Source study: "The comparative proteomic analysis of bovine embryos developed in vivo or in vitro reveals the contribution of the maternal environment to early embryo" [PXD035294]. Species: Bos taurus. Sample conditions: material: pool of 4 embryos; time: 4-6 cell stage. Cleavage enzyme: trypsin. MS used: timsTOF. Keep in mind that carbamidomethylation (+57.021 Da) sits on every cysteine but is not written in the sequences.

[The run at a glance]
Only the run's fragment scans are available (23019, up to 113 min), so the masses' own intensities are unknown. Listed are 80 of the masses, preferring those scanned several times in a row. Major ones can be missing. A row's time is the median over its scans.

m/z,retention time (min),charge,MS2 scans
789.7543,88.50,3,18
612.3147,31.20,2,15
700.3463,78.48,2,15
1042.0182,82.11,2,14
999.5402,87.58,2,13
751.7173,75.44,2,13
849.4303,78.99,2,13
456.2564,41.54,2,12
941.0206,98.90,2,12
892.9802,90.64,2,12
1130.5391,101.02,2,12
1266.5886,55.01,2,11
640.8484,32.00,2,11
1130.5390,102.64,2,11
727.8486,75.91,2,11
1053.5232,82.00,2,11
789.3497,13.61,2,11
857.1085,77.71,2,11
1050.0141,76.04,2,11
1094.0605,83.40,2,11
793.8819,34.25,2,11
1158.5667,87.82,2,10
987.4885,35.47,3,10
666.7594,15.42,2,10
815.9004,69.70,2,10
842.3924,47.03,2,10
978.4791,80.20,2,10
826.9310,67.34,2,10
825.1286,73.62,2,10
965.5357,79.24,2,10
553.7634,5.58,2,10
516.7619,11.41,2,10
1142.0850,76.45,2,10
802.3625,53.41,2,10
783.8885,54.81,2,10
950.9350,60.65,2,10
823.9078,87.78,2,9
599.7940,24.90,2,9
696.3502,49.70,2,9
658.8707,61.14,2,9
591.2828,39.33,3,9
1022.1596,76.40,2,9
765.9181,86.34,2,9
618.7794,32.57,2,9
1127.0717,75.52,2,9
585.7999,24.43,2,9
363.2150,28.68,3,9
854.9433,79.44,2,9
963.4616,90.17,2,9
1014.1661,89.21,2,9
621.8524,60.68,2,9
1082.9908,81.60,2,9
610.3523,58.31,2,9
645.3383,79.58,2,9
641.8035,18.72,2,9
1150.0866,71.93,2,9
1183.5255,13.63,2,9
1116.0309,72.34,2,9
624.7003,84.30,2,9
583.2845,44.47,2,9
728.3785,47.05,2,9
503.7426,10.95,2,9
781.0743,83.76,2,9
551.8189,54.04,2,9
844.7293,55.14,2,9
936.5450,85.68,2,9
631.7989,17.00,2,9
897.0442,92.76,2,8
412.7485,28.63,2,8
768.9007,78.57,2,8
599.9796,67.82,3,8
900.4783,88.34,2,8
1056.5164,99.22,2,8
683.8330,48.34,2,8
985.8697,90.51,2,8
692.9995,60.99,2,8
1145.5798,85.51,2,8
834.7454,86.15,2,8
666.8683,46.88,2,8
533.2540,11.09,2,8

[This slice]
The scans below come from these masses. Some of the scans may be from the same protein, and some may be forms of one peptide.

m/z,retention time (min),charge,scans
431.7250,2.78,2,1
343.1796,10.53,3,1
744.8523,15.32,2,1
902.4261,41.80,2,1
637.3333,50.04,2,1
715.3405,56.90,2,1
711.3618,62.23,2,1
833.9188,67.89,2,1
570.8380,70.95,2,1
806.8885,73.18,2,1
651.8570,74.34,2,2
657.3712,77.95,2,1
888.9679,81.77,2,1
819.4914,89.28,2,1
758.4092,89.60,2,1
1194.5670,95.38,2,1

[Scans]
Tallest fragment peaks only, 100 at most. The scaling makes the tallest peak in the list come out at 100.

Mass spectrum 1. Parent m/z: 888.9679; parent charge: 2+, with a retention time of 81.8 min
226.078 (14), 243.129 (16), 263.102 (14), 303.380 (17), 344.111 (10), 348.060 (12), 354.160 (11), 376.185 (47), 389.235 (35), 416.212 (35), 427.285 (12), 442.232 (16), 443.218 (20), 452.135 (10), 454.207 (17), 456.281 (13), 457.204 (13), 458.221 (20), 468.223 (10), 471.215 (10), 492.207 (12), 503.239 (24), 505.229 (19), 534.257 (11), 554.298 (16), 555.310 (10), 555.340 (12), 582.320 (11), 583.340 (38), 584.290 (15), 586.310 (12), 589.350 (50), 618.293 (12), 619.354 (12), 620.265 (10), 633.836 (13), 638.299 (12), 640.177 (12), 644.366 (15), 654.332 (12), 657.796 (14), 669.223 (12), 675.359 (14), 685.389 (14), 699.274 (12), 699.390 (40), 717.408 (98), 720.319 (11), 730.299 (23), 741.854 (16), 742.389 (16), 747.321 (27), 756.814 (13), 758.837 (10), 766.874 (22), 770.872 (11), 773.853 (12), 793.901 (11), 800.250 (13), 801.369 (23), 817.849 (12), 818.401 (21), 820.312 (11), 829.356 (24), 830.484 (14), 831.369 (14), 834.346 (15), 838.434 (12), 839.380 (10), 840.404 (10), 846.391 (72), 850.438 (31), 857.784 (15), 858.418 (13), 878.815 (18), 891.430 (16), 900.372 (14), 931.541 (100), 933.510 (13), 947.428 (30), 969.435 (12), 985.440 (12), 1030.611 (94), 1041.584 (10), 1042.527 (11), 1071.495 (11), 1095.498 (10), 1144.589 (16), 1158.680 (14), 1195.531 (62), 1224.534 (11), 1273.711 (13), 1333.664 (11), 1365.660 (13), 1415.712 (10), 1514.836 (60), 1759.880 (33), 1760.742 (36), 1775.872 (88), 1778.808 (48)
Best candidate: DFLENQVTIQSLELK
Confidence: confident
Alternative assignments: -
Source protein: Centromere protein F (CENPF, A0AAA9SYD6)
Ions assigned: {"b2": 263.102, "b3": 376.185, "y3": 389.235, "QSLE internal": 458.221, "ENQV internal": 471.215, "b4": 505.229, "y5": 589.350, "y6-H2O": 699.390, "y6": 717.408, "b6-NH3": 730.299, "b6": 747.321, "a7": 818.401, "b7-NH3": 829.356, "y7": 830.484, "b7": 846.391, "y8": 931.541, "b8": 947.428, "y9": 1030.611, "b9-H2O": 1042.527, "y10": 1158.680, "y13": 1514.836}

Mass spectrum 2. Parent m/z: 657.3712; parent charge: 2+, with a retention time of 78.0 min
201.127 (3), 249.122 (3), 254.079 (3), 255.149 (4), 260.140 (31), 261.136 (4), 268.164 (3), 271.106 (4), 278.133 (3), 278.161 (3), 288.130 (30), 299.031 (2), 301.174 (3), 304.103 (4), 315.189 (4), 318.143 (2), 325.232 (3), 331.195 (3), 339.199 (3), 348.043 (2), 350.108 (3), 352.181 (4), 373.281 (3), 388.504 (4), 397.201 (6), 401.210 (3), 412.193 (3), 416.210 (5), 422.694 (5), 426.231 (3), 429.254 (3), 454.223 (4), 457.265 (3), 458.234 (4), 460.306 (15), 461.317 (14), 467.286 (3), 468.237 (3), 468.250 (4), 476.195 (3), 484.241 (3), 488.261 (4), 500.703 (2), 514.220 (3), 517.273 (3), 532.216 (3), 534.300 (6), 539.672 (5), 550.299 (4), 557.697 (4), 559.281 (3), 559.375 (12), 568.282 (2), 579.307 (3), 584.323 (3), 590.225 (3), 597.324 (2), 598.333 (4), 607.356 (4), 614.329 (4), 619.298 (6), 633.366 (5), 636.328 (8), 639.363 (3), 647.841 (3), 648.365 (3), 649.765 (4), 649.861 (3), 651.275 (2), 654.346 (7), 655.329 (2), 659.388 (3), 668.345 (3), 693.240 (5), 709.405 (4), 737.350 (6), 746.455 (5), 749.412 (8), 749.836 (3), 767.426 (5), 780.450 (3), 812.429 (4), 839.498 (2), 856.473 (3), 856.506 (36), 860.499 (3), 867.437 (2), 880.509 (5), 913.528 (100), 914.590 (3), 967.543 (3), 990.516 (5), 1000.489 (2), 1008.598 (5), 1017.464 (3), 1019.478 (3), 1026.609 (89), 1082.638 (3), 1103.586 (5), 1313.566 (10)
Best candidate: TWLGPEAVSLLK
Confidence: confident
Alternative assignments: -
Source protein: Motile sperm domain containing 2 (MOSPD2, A0AAA9T770)
Ions assigned: {"a2": 260.140, "LGP internal": 268.164, "b2": 288.130, "y3": 373.281, "LGPE internal": 397.201, "b3": 401.210, "y9²⁺": 457.265, "b4": 458.234, "y4": 460.306, "y5": 559.375, "y11-NH3²⁺": 598.333, "p-H2O²⁺": 648.365, "b7-H2O": 737.350, "y8": 856.506, "y9": 913.528, "y10-H2O": 1008.598, "y10": 1026.609}

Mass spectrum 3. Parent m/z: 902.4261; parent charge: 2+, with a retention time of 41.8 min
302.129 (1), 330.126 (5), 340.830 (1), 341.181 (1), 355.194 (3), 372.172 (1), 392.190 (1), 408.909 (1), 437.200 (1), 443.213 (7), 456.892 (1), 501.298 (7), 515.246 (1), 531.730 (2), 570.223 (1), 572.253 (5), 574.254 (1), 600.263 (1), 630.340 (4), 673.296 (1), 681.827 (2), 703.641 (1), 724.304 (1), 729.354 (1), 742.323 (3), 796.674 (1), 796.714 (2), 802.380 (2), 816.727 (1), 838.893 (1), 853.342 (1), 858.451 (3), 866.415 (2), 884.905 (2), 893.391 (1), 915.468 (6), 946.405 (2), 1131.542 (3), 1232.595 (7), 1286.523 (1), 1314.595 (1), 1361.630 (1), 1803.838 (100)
Best candidate: [Acetyl]-SAELETSEGLDEPEKK
Confidence: confident
Alternative assignments: -
Source protein: heme oxygenase (biliverdin-producing) (HMOX2, F1MTY9)
Ions assigned: {"a3": 302.129, "b3": 330.126, "PEK internal": 355.194, "ELE internal": 372.172, "b4": 443.213, "y4": 501.298, "b5": 572.253, "y5": 630.340, "b6": 673.296, "y13-NH3²⁺": 729.354, "b7-H2O": 742.323, "y14²⁺": 802.380, "y7": 858.451, "y8": 915.468, "y10": 1131.542, "y11": 1232.595, "y12": 1361.630, "p": 1803.838}

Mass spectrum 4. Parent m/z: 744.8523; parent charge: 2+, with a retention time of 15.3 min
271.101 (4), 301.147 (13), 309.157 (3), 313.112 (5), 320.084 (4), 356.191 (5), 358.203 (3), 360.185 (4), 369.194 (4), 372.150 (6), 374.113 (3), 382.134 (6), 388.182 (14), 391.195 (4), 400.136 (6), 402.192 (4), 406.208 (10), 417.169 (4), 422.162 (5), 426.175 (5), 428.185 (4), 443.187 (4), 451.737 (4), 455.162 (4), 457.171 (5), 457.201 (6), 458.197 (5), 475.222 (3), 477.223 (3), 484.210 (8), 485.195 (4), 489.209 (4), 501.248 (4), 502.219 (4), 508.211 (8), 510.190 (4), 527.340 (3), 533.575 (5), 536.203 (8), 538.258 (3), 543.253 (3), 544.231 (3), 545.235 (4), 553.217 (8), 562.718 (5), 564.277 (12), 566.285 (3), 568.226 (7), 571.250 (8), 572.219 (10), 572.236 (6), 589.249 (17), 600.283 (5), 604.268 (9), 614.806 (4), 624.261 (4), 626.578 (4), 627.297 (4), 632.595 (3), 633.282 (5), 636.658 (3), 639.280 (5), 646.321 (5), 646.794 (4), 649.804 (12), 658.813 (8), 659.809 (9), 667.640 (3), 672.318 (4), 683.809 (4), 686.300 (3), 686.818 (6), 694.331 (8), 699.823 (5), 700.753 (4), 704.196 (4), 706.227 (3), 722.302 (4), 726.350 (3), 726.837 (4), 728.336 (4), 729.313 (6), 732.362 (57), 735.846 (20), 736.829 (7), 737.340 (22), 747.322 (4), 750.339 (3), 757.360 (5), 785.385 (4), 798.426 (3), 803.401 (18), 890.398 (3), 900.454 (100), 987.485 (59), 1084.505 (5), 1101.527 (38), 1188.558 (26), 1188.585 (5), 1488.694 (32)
Best candidate: TAQSNSPAPASAMAGK
Confidence: confident
Alternative assignments: -
Source protein: Vesicle-associated membrane protein-associated protein B (VAPB, A2VDZ9)
Ions assigned: {"b3": 301.147, "a4": 360.185, "b4": 388.182, "y4": 406.208, "QSNS internal": 417.169, "b5-H2O": 484.210, "b5-NH3": 485.195, "b5": 502.219, "y6": 564.277, "b6-H2O": 571.250, "b6-NH3": 572.219, "b6": 589.249, "y14-H2O²⁺": 649.804, "y14²⁺": 658.813, "b7": 686.300, "y15²⁺": 694.331, "y8": 732.362, "p-H2O²⁺": 735.846, "y9-H2O": 785.385, "y9": 803.401, "y10": 900.454, "y11": 987.485, "y12-NH3": 1084.505, "y12": 1101.527, "y13": 1188.558, "p": 1488.694}

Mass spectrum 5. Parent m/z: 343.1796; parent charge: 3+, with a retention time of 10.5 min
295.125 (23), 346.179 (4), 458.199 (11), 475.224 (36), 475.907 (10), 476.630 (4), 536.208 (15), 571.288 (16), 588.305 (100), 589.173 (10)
Best candidate: VVM[Oxidation]EIQHR
Confidence: possible
Alternative assignments: -
Source protein: Serine protease 56 (PRSS56, A0A3Q1NEC6), if the peptide is right
Ions assigned: {"b3": 346.179, "b4": 475.224, "b5": 588.305}

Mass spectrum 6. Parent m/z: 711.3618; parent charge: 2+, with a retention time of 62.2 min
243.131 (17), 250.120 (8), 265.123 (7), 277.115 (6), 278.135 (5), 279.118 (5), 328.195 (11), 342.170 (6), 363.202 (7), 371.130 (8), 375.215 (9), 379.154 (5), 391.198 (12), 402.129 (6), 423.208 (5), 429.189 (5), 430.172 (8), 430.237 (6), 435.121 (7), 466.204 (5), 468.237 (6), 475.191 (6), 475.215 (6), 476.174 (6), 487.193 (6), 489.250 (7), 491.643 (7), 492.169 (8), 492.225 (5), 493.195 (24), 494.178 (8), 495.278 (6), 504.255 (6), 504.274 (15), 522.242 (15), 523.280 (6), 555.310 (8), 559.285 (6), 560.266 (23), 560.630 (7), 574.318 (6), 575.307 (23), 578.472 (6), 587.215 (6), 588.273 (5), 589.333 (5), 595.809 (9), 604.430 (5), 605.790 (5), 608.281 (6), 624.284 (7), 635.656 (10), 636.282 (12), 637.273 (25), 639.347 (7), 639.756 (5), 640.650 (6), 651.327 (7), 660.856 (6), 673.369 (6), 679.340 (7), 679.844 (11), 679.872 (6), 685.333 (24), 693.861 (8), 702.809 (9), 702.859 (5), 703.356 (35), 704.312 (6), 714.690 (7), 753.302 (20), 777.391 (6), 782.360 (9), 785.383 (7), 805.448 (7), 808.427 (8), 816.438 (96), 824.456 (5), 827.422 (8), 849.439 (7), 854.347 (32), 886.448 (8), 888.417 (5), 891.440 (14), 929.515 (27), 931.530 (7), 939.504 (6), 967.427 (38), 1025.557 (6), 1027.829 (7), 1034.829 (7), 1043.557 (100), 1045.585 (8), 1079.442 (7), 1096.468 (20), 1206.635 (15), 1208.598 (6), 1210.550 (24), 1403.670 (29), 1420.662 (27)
Best candidate: NTYNILQAELDK
Confidence: confident
Alternative assignments: -
Source protein: Centromere protein F (CENPF, A0AAA9SYD6)
Ions assigned: {"y3": 375.215, "b3": 379.154, "b4-H2O": 475.191, "b4-NH3": 476.174, "b4": 493.195, "y4": 504.274, "y5": 575.307, "b5-H2O": 588.273, "y6-H2O": 685.333, "p-NH3²⁺": 702.859, "y6": 703.356, "y7": 816.438, "y8": 929.515, "y9-H2O": 1025.557, "y9": 1043.557, "y10": 1206.635}

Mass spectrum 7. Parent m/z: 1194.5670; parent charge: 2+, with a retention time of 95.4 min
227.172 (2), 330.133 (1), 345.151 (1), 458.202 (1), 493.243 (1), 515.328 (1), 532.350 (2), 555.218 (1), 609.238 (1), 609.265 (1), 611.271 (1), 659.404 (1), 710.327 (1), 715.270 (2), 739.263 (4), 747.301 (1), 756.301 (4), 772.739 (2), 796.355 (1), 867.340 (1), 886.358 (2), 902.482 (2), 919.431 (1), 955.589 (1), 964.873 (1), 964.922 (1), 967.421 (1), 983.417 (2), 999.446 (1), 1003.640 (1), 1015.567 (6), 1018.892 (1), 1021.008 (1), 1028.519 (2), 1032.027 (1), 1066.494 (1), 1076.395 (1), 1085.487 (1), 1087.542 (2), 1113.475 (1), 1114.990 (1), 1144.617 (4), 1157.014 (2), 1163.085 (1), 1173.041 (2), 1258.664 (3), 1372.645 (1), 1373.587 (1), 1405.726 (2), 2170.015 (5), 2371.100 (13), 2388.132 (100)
Best candidate: AFEFNM[Oxidation]QVFNELDQAGSLLAK
Confidence: confident
Alternative assignments: -
Source protein: heme oxygenase (biliverdin-producing) (HMOX2, F1MTY9)
Ions assigned: {"b5": 609.265, "y7": 659.404, "b6-NH3": 739.263, "b6": 756.301, "b7-NH3": 867.340, "y9": 902.482, "b8-CH4SO": 919.431, "b8": 983.417, "y10": 1015.567, "y18²⁺": 1021.008, "b9-CH4SO": 1066.494, "b9-NH3": 1113.475, "y11": 1144.617, "y12": 1258.664, "b11": 1373.587, "y13": 1405.726, "y19": 2170.015, "p": 2388.132}

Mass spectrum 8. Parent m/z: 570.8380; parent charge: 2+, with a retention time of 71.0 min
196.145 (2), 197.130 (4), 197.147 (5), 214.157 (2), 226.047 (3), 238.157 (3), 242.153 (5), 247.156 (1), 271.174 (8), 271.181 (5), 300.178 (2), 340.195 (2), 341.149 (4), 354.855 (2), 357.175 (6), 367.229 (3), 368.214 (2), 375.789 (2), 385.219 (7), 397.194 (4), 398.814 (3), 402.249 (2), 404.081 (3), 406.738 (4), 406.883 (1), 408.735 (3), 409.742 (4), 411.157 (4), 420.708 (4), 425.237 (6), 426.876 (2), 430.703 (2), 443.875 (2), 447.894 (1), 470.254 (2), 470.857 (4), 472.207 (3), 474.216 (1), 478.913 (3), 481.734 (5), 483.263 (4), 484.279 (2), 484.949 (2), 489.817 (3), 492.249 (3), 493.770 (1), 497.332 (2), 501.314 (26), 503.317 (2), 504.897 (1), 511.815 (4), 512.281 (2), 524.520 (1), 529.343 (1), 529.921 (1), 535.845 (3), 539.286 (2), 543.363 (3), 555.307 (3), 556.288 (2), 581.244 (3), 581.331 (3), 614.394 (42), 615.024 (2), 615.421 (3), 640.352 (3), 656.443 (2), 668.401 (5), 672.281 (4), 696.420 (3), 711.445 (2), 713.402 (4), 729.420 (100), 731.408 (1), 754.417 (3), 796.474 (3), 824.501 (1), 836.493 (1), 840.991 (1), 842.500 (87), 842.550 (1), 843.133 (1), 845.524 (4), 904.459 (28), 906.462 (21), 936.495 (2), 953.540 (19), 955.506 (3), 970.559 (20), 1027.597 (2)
Best candidate: GLQLDLVNIR
Confidence: confident
Alternative assignments: -
Source protein: Centromere protein F (CENPF, A0AAA9SYD6)
Ions assigned: {"a3": 271.174, "QLD internal": 357.175, "y3-NH3": 385.219, "y3": 402.249, "LQLD internal": 470.254, "y4-NH3": 484.279, "y4": 501.314, "y5": 614.394, "b6": 640.352, "y6": 729.420, "y7-H2O": 824.501, "y7": 842.500, "y8-NH3": 953.540, "y8": 970.559}

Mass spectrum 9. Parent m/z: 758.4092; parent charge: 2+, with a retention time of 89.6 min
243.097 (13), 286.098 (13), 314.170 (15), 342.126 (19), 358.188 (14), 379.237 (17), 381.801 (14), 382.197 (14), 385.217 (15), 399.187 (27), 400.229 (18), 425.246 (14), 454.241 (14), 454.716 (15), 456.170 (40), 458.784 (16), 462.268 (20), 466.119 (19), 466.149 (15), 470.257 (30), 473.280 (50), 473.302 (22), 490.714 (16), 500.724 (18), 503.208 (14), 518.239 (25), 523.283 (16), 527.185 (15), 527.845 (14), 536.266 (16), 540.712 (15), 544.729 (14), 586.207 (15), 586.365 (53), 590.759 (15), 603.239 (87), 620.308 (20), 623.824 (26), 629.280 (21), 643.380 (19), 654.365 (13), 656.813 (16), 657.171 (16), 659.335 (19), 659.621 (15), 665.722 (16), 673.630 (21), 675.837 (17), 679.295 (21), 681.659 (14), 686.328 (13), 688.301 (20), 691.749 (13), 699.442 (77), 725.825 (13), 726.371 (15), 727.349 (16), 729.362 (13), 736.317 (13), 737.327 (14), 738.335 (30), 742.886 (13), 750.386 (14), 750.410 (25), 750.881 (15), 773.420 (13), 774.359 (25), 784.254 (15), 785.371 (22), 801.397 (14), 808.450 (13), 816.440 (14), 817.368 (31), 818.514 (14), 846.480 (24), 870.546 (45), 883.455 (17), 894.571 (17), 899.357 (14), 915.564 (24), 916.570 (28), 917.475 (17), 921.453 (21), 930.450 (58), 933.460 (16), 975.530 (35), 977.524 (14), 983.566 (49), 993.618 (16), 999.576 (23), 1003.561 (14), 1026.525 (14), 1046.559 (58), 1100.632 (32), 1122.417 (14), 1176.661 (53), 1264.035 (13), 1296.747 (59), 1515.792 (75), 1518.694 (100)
Best candidate: VGIEAAEM[Oxidation]LLANLR
Confidence: confident
Alternative assignments: -
Source protein: RNA 3'-terminal phosphate cyclase (RTCA, Q2HJ88)
Ions assigned: {"IEA internal": 314.170, "y3-NH3": 385.217, "b5": 470.257, "y4": 473.280, "b6-H2O": 523.283, "y5": 586.365, "y11²⁺": 623.824, "y6": 699.442, "b8": 817.368, "y7": 846.480, "b9": 930.450, "y8": 975.530, "y9": 1046.559}

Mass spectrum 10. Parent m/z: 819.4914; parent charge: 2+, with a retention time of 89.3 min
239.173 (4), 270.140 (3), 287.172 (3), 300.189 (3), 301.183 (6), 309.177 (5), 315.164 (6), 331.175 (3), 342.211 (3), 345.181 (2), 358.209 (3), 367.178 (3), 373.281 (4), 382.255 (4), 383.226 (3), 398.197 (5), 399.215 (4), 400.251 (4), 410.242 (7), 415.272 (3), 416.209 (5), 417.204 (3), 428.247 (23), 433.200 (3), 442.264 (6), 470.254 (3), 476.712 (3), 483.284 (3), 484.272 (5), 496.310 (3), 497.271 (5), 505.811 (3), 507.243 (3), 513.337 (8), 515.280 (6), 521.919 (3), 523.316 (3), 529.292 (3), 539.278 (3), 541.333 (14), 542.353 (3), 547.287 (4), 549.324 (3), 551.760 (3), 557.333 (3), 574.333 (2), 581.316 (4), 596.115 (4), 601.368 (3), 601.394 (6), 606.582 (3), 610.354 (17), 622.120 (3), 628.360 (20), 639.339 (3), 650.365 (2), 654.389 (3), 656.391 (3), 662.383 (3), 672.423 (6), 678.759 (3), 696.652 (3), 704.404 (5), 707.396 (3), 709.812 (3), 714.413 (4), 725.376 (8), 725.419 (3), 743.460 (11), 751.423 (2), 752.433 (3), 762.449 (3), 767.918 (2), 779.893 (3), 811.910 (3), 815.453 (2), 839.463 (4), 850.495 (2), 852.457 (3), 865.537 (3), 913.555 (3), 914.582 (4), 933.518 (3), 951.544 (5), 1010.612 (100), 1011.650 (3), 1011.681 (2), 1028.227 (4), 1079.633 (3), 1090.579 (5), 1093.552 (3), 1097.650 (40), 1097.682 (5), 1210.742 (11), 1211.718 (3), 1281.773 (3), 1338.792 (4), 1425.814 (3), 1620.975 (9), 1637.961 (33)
Best candidate: VLSGALSPGLAADLLLK
Confidence: confident
Alternative assignments: -
Source protein: MMAA protein (MMAA, A6QQI8)
Ions assigned: {"b3": 300.189, "y3": 373.281, "a5": 400.251, "b5-H2O": 410.242, "b5": 428.247, "y10²⁺": 505.811, "a6": 513.337, "b6-H2O": 523.316, "b6": 541.333, "y11²⁺": 549.324, "y5": 601.394, "b7-H2O": 610.354, "b7": 628.360, "y6": 672.423, "y15-H2O²⁺": 704.404, "b8-H2O": 707.396, "b8": 725.419, "y7": 743.460, "y9": 913.555, "y10": 1010.612, "y11-H2O": 1079.633, "y11": 1097.650, "y12": 1210.742, "y13": 1281.773, "y14": 1338.792, "y15": 1425.814, "p": 1637.961}

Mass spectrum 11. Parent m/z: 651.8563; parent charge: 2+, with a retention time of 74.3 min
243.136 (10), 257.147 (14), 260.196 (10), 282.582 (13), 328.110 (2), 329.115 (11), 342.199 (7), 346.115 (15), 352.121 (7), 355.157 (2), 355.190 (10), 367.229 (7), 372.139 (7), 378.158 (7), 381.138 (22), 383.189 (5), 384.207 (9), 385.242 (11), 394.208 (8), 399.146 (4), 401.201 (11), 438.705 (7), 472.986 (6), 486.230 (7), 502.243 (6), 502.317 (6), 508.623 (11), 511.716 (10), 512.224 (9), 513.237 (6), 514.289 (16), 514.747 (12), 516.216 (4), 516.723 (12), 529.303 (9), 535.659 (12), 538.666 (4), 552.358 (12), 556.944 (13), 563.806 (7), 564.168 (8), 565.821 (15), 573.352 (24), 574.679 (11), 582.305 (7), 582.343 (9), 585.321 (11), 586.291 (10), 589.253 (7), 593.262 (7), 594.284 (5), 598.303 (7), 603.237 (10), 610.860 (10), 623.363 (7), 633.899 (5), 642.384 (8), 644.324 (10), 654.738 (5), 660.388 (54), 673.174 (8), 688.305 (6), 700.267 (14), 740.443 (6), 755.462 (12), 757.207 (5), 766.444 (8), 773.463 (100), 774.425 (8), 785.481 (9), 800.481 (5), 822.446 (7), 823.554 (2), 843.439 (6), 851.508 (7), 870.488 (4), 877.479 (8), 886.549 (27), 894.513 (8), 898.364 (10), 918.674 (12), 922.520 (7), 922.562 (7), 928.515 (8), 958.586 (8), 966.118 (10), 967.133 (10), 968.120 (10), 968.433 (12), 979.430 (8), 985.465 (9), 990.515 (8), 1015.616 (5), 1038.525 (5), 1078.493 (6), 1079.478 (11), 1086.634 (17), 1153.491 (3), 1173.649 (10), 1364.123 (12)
Best candidate: ESEALLSALELK
Confidence: confident
Alternative assignments: -
Source protein: Centromere protein F (CENPF, A0AAA9SYD6)
Ions assigned: {"y2": 260.196, "b3-H2O": 328.110, "b3": 346.115, "ALLS internal": 385.242, "b4-H2O": 399.146, "SEAL internal": 401.201, "y4": 502.317, "b5-H2O": 512.224, "y5": 573.352, "y6-H2O": 642.384, "y6": 660.388, "y7-H2O": 755.462, "y7": 773.463, "y8": 886.549, "y10": 1086.634, "y11": 1173.649}

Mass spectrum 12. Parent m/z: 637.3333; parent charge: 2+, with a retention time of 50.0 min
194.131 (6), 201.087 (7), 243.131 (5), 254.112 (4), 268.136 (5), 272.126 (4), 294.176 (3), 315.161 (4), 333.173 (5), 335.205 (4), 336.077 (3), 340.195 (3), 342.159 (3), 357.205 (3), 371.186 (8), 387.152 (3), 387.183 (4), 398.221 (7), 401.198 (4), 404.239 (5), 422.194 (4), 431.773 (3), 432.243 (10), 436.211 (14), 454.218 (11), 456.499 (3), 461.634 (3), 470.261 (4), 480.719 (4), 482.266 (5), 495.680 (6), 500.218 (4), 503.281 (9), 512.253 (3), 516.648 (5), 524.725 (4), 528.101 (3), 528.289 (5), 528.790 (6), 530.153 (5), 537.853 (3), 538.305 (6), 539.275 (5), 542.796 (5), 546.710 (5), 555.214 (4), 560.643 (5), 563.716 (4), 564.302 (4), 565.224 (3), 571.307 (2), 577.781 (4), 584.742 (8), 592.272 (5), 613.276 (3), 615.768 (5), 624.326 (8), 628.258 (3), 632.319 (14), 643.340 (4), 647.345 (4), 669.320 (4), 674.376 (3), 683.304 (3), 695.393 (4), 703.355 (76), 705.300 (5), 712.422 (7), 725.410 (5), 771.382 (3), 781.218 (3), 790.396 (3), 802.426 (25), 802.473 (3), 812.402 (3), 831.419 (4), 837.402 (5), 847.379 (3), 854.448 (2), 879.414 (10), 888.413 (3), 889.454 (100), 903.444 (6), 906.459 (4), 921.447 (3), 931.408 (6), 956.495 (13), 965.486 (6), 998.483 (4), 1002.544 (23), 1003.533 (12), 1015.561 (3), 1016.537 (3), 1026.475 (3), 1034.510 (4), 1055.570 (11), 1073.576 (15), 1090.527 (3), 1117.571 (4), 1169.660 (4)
Best candidate: EAALSVAEAVADK
Confidence: confident
Alternative assignments: -
Source protein: Ran GTPase-activating protein 1 (RANGAP1, A0A3Q1NF03)
Ions assigned: {"b2": 201.087, "b3-H2O": 254.112, "b3": 272.126, "y3-H2O": 315.161, "y3": 333.173, "SVAE internal": 387.183, "y4": 432.243, "b5-H2O": 454.218, "y5": 503.281, "y11-H2O²⁺": 528.289, "y11-NH3²⁺": 528.790, "y12-NH3²⁺": 564.302, "b6": 571.307, "b7-H2O": 624.326, "y6": 632.319, "y7": 703.355, "b8": 771.382, "y8": 802.426, "y9": 889.454, "y10": 1002.544, "y11-H2O": 1055.570, "y11": 1073.576}

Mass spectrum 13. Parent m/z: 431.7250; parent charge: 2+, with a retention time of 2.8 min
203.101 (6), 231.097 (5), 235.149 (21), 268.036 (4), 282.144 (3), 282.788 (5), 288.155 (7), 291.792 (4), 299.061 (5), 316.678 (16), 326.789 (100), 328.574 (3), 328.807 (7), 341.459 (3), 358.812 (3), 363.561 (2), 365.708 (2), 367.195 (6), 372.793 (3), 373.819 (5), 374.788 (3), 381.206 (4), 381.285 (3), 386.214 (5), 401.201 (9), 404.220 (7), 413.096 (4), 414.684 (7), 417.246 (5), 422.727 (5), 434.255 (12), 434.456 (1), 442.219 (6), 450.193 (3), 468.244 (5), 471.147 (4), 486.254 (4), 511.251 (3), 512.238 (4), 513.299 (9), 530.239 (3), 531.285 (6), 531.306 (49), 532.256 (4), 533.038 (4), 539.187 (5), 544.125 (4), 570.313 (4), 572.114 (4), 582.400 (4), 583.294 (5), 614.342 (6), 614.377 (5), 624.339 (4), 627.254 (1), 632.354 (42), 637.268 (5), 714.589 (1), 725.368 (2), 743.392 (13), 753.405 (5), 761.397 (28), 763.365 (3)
Best candidate: TETPTVSK
Confidence: confident
Alternative assignments: -
Source protein: Vesicle-associated membrane protein-associated protein B (VAPB, A2VDZ9)
Ions assigned: {"a2": 203.101, "b2": 231.097, "y6²⁺": 316.678, "y7²⁺": 381.206, "y4": 434.255, "y5-H2O": 513.299, "b5": 530.239, "y5": 531.306, "y6-H2O": 614.342, "y6": 632.354, "y7-H2O": 743.392, "y7": 761.397}

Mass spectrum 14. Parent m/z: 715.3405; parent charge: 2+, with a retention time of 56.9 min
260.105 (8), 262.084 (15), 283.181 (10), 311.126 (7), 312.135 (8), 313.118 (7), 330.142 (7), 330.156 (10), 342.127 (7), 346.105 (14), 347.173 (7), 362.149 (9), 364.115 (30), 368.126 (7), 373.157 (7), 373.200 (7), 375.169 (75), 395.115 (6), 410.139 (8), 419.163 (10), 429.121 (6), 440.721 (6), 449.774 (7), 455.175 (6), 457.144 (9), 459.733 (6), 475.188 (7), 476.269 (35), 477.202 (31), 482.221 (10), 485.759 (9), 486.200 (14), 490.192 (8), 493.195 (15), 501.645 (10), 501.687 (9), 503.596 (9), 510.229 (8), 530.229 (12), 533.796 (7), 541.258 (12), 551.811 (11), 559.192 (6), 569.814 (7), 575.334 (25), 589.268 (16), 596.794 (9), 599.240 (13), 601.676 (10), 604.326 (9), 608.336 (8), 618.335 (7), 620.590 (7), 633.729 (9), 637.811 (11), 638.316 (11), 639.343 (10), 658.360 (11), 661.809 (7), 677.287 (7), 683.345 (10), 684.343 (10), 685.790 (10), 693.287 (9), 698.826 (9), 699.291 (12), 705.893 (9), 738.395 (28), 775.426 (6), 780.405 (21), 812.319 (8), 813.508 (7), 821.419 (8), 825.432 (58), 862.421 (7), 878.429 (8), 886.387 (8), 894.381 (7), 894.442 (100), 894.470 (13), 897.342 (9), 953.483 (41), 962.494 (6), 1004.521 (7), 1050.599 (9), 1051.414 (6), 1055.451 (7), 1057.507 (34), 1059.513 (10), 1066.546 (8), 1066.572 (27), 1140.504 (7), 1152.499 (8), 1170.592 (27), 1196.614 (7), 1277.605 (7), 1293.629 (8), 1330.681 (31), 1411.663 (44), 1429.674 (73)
Best candidate: M[Oxidation]SELQSYVDTLK
Confidence: confident
Alternative assignments: -
Source protein: Centromere protein F (CENPF, A0AAA9SYD6)
Ions assigned: {"b3-H2O": 346.105, "b3": 364.115, "y4": 476.269, "b4": 477.202, "y9²⁺": 533.796, "b5-CH4SO": 541.258, "y5": 575.334, "p-CH4SO²⁺": 683.345, "y6": 738.395, "y7": 825.432, "y8": 953.483, "b9-H2O": 1051.414, "y9": 1066.572, "b10-H2O": 1152.499, "p": 1429.674}
Likely also present: M[Oxidation]NIYGGFQQMVK/2 at m/z 716.34, with b2 262.084, b3 375.169, y6 780.405, y8 894.442, b9 1055.451, y9 1057.507, y10 1170.592

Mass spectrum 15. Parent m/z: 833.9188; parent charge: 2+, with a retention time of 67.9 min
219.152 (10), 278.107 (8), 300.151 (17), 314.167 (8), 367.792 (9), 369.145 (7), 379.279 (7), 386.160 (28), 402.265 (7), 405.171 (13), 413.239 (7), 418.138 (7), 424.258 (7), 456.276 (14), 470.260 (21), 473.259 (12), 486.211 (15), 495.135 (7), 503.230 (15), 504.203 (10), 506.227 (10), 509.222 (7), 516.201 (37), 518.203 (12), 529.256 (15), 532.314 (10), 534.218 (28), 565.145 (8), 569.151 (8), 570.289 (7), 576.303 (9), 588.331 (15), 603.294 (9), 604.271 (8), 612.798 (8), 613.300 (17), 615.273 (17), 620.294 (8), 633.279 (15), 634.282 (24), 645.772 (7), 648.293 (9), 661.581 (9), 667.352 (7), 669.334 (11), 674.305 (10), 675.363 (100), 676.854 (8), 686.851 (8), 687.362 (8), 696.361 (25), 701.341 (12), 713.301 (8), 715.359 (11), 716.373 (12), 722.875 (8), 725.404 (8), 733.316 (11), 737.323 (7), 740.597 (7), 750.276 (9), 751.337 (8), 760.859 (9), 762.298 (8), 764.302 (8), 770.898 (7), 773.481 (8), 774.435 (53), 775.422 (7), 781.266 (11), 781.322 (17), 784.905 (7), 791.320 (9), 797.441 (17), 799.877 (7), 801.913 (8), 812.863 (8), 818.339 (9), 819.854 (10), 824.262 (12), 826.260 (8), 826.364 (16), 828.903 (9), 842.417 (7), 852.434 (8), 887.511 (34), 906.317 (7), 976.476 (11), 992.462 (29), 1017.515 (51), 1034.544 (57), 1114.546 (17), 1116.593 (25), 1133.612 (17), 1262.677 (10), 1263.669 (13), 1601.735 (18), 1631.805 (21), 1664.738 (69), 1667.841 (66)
Best candidate: EFQEVM[Oxidation]LVSGELAAK
Confidence: confident
Alternative assignments: -
Source protein: MMAA protein (MMAA, A6QQI8)
Ions assigned: {"GEL internal": 300.151, "ELA internal": 314.167, "y4": 402.265, "b3": 405.171, "b4-H2O": 516.201, "b4": 534.218, "y6": 588.331, "b5-H2O": 615.273, "b5": 633.279, "y7": 675.363, "y13-H2O²⁺": 686.851, "y13-NH3²⁺": 687.362, "b6-H2O": 762.298, "y8": 774.435, "p-CH4SO²⁺": 801.913, "y9": 887.511, "b8": 992.462, "y10-NH3": 1017.515, "y10": 1034.544, "y11-NH3": 1116.593, "y11": 1133.612, "y12": 1262.677, "y12 M+1": 1263.669}

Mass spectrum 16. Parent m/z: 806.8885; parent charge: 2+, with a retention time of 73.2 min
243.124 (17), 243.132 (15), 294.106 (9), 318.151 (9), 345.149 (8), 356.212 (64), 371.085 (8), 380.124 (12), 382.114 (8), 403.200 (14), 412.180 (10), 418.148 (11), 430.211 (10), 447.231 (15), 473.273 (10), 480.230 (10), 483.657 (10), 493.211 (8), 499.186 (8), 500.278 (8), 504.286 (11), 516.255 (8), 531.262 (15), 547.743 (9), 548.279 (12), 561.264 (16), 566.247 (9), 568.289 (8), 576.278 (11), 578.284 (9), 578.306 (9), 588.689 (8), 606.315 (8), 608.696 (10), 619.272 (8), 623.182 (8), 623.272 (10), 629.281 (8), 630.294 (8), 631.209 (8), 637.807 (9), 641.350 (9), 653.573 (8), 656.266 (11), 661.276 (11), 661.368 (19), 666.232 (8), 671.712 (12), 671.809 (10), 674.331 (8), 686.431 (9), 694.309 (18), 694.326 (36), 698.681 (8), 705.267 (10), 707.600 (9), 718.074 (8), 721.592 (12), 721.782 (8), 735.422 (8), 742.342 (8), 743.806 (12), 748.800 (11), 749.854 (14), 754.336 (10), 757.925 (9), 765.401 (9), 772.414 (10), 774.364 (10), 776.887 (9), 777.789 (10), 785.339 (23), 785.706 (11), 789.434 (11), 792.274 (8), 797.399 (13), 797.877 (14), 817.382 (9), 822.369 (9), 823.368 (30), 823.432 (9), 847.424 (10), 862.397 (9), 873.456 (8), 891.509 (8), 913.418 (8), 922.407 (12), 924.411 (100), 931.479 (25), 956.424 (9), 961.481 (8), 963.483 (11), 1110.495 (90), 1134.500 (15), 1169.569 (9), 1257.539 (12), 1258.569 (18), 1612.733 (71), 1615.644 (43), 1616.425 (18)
Best candidate: IELFWTEYQNNR
Confidence: confident
Alternative assignments: -
Source protein: COMM domain-containing protein 3 (COMMD3, Q3SZ76)
Ions assigned: {"b2": 243.132, "b3": 356.212, "y3": 403.200, "y6²⁺": 412.180, "y4": 531.262, "LFWT internal": 548.279, "ELFW internal": 576.278, "y9²⁺": 629.281, "y5": 694.326, "b6-H2O": 772.414, "p-H2O²⁺": 797.877, "y6": 823.368, "y7": 924.411, "y8": 1110.495, "y9": 1257.539}

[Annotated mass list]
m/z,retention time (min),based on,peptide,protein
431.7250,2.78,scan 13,TETPTVSK,VAPB
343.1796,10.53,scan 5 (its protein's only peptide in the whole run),VVM[Oxidation]EIQHR (only a guess),"PRSS56, if the peptide is right (rests on one peptide)"
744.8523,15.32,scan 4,TAQSNSPAPASAMAGK,VAPB
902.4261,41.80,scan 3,[Acetyl]-SAELETSEGLDEPEKK,HMOX2
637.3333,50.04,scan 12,EAALSVAEAVADK,RANGAP1
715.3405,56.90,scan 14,M[Oxidation]SELQSYVDTLK,CENPF
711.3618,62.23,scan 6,NTYNILQAELDK,CENPF
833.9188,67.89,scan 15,EFQEVM[Oxidation]LVSGELAAK,MMAA
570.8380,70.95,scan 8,GLQLDLVNIR,CENPF
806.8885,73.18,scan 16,IELFWTEYQNNR,COMMD3
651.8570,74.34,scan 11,ESEALLSALELK,CENPF
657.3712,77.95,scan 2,TWLGPEAVSLLK,MOSPD2
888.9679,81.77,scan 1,DFLENQVTIQSLELK,CENPF
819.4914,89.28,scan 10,VLSGALSPGLAADLLLK,MMAA
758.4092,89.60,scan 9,VGIEAAEM[Oxidation]LLANLR,RTCA
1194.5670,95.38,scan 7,AFEFNM[Oxidation]QVFNELDQAGSLLAK,HMOX2

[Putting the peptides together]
- Scans 1, 6, 8, 11 and 14: 5 peptides of Centromere protein F (CENPF, A0AAA9SYD6). These scans cover residues 475-486, 639-650, 1474-1485, 1805-1819 and 2390-2399 of its 3304 residues.
- Scans 3 and 7: 2 peptides of heme oxygenase (biliverdin-producing) (HMOX2, F1MTY9). These scans cover residues 22-37 and 246-266 of its 354 residues.
- Scans 4 and 13: 2 peptides of Vesicle-associated membrane protein-associated protein B (VAPB, A2VDZ9). These scans cover residues 148-155 and 201-216 of its 243 residues.
- Scans 10 and 15: 2 peptides of MMAA protein (MMAA, A6QQI8). These scans cover residues 346-360 and 398-414 of its 421 residues.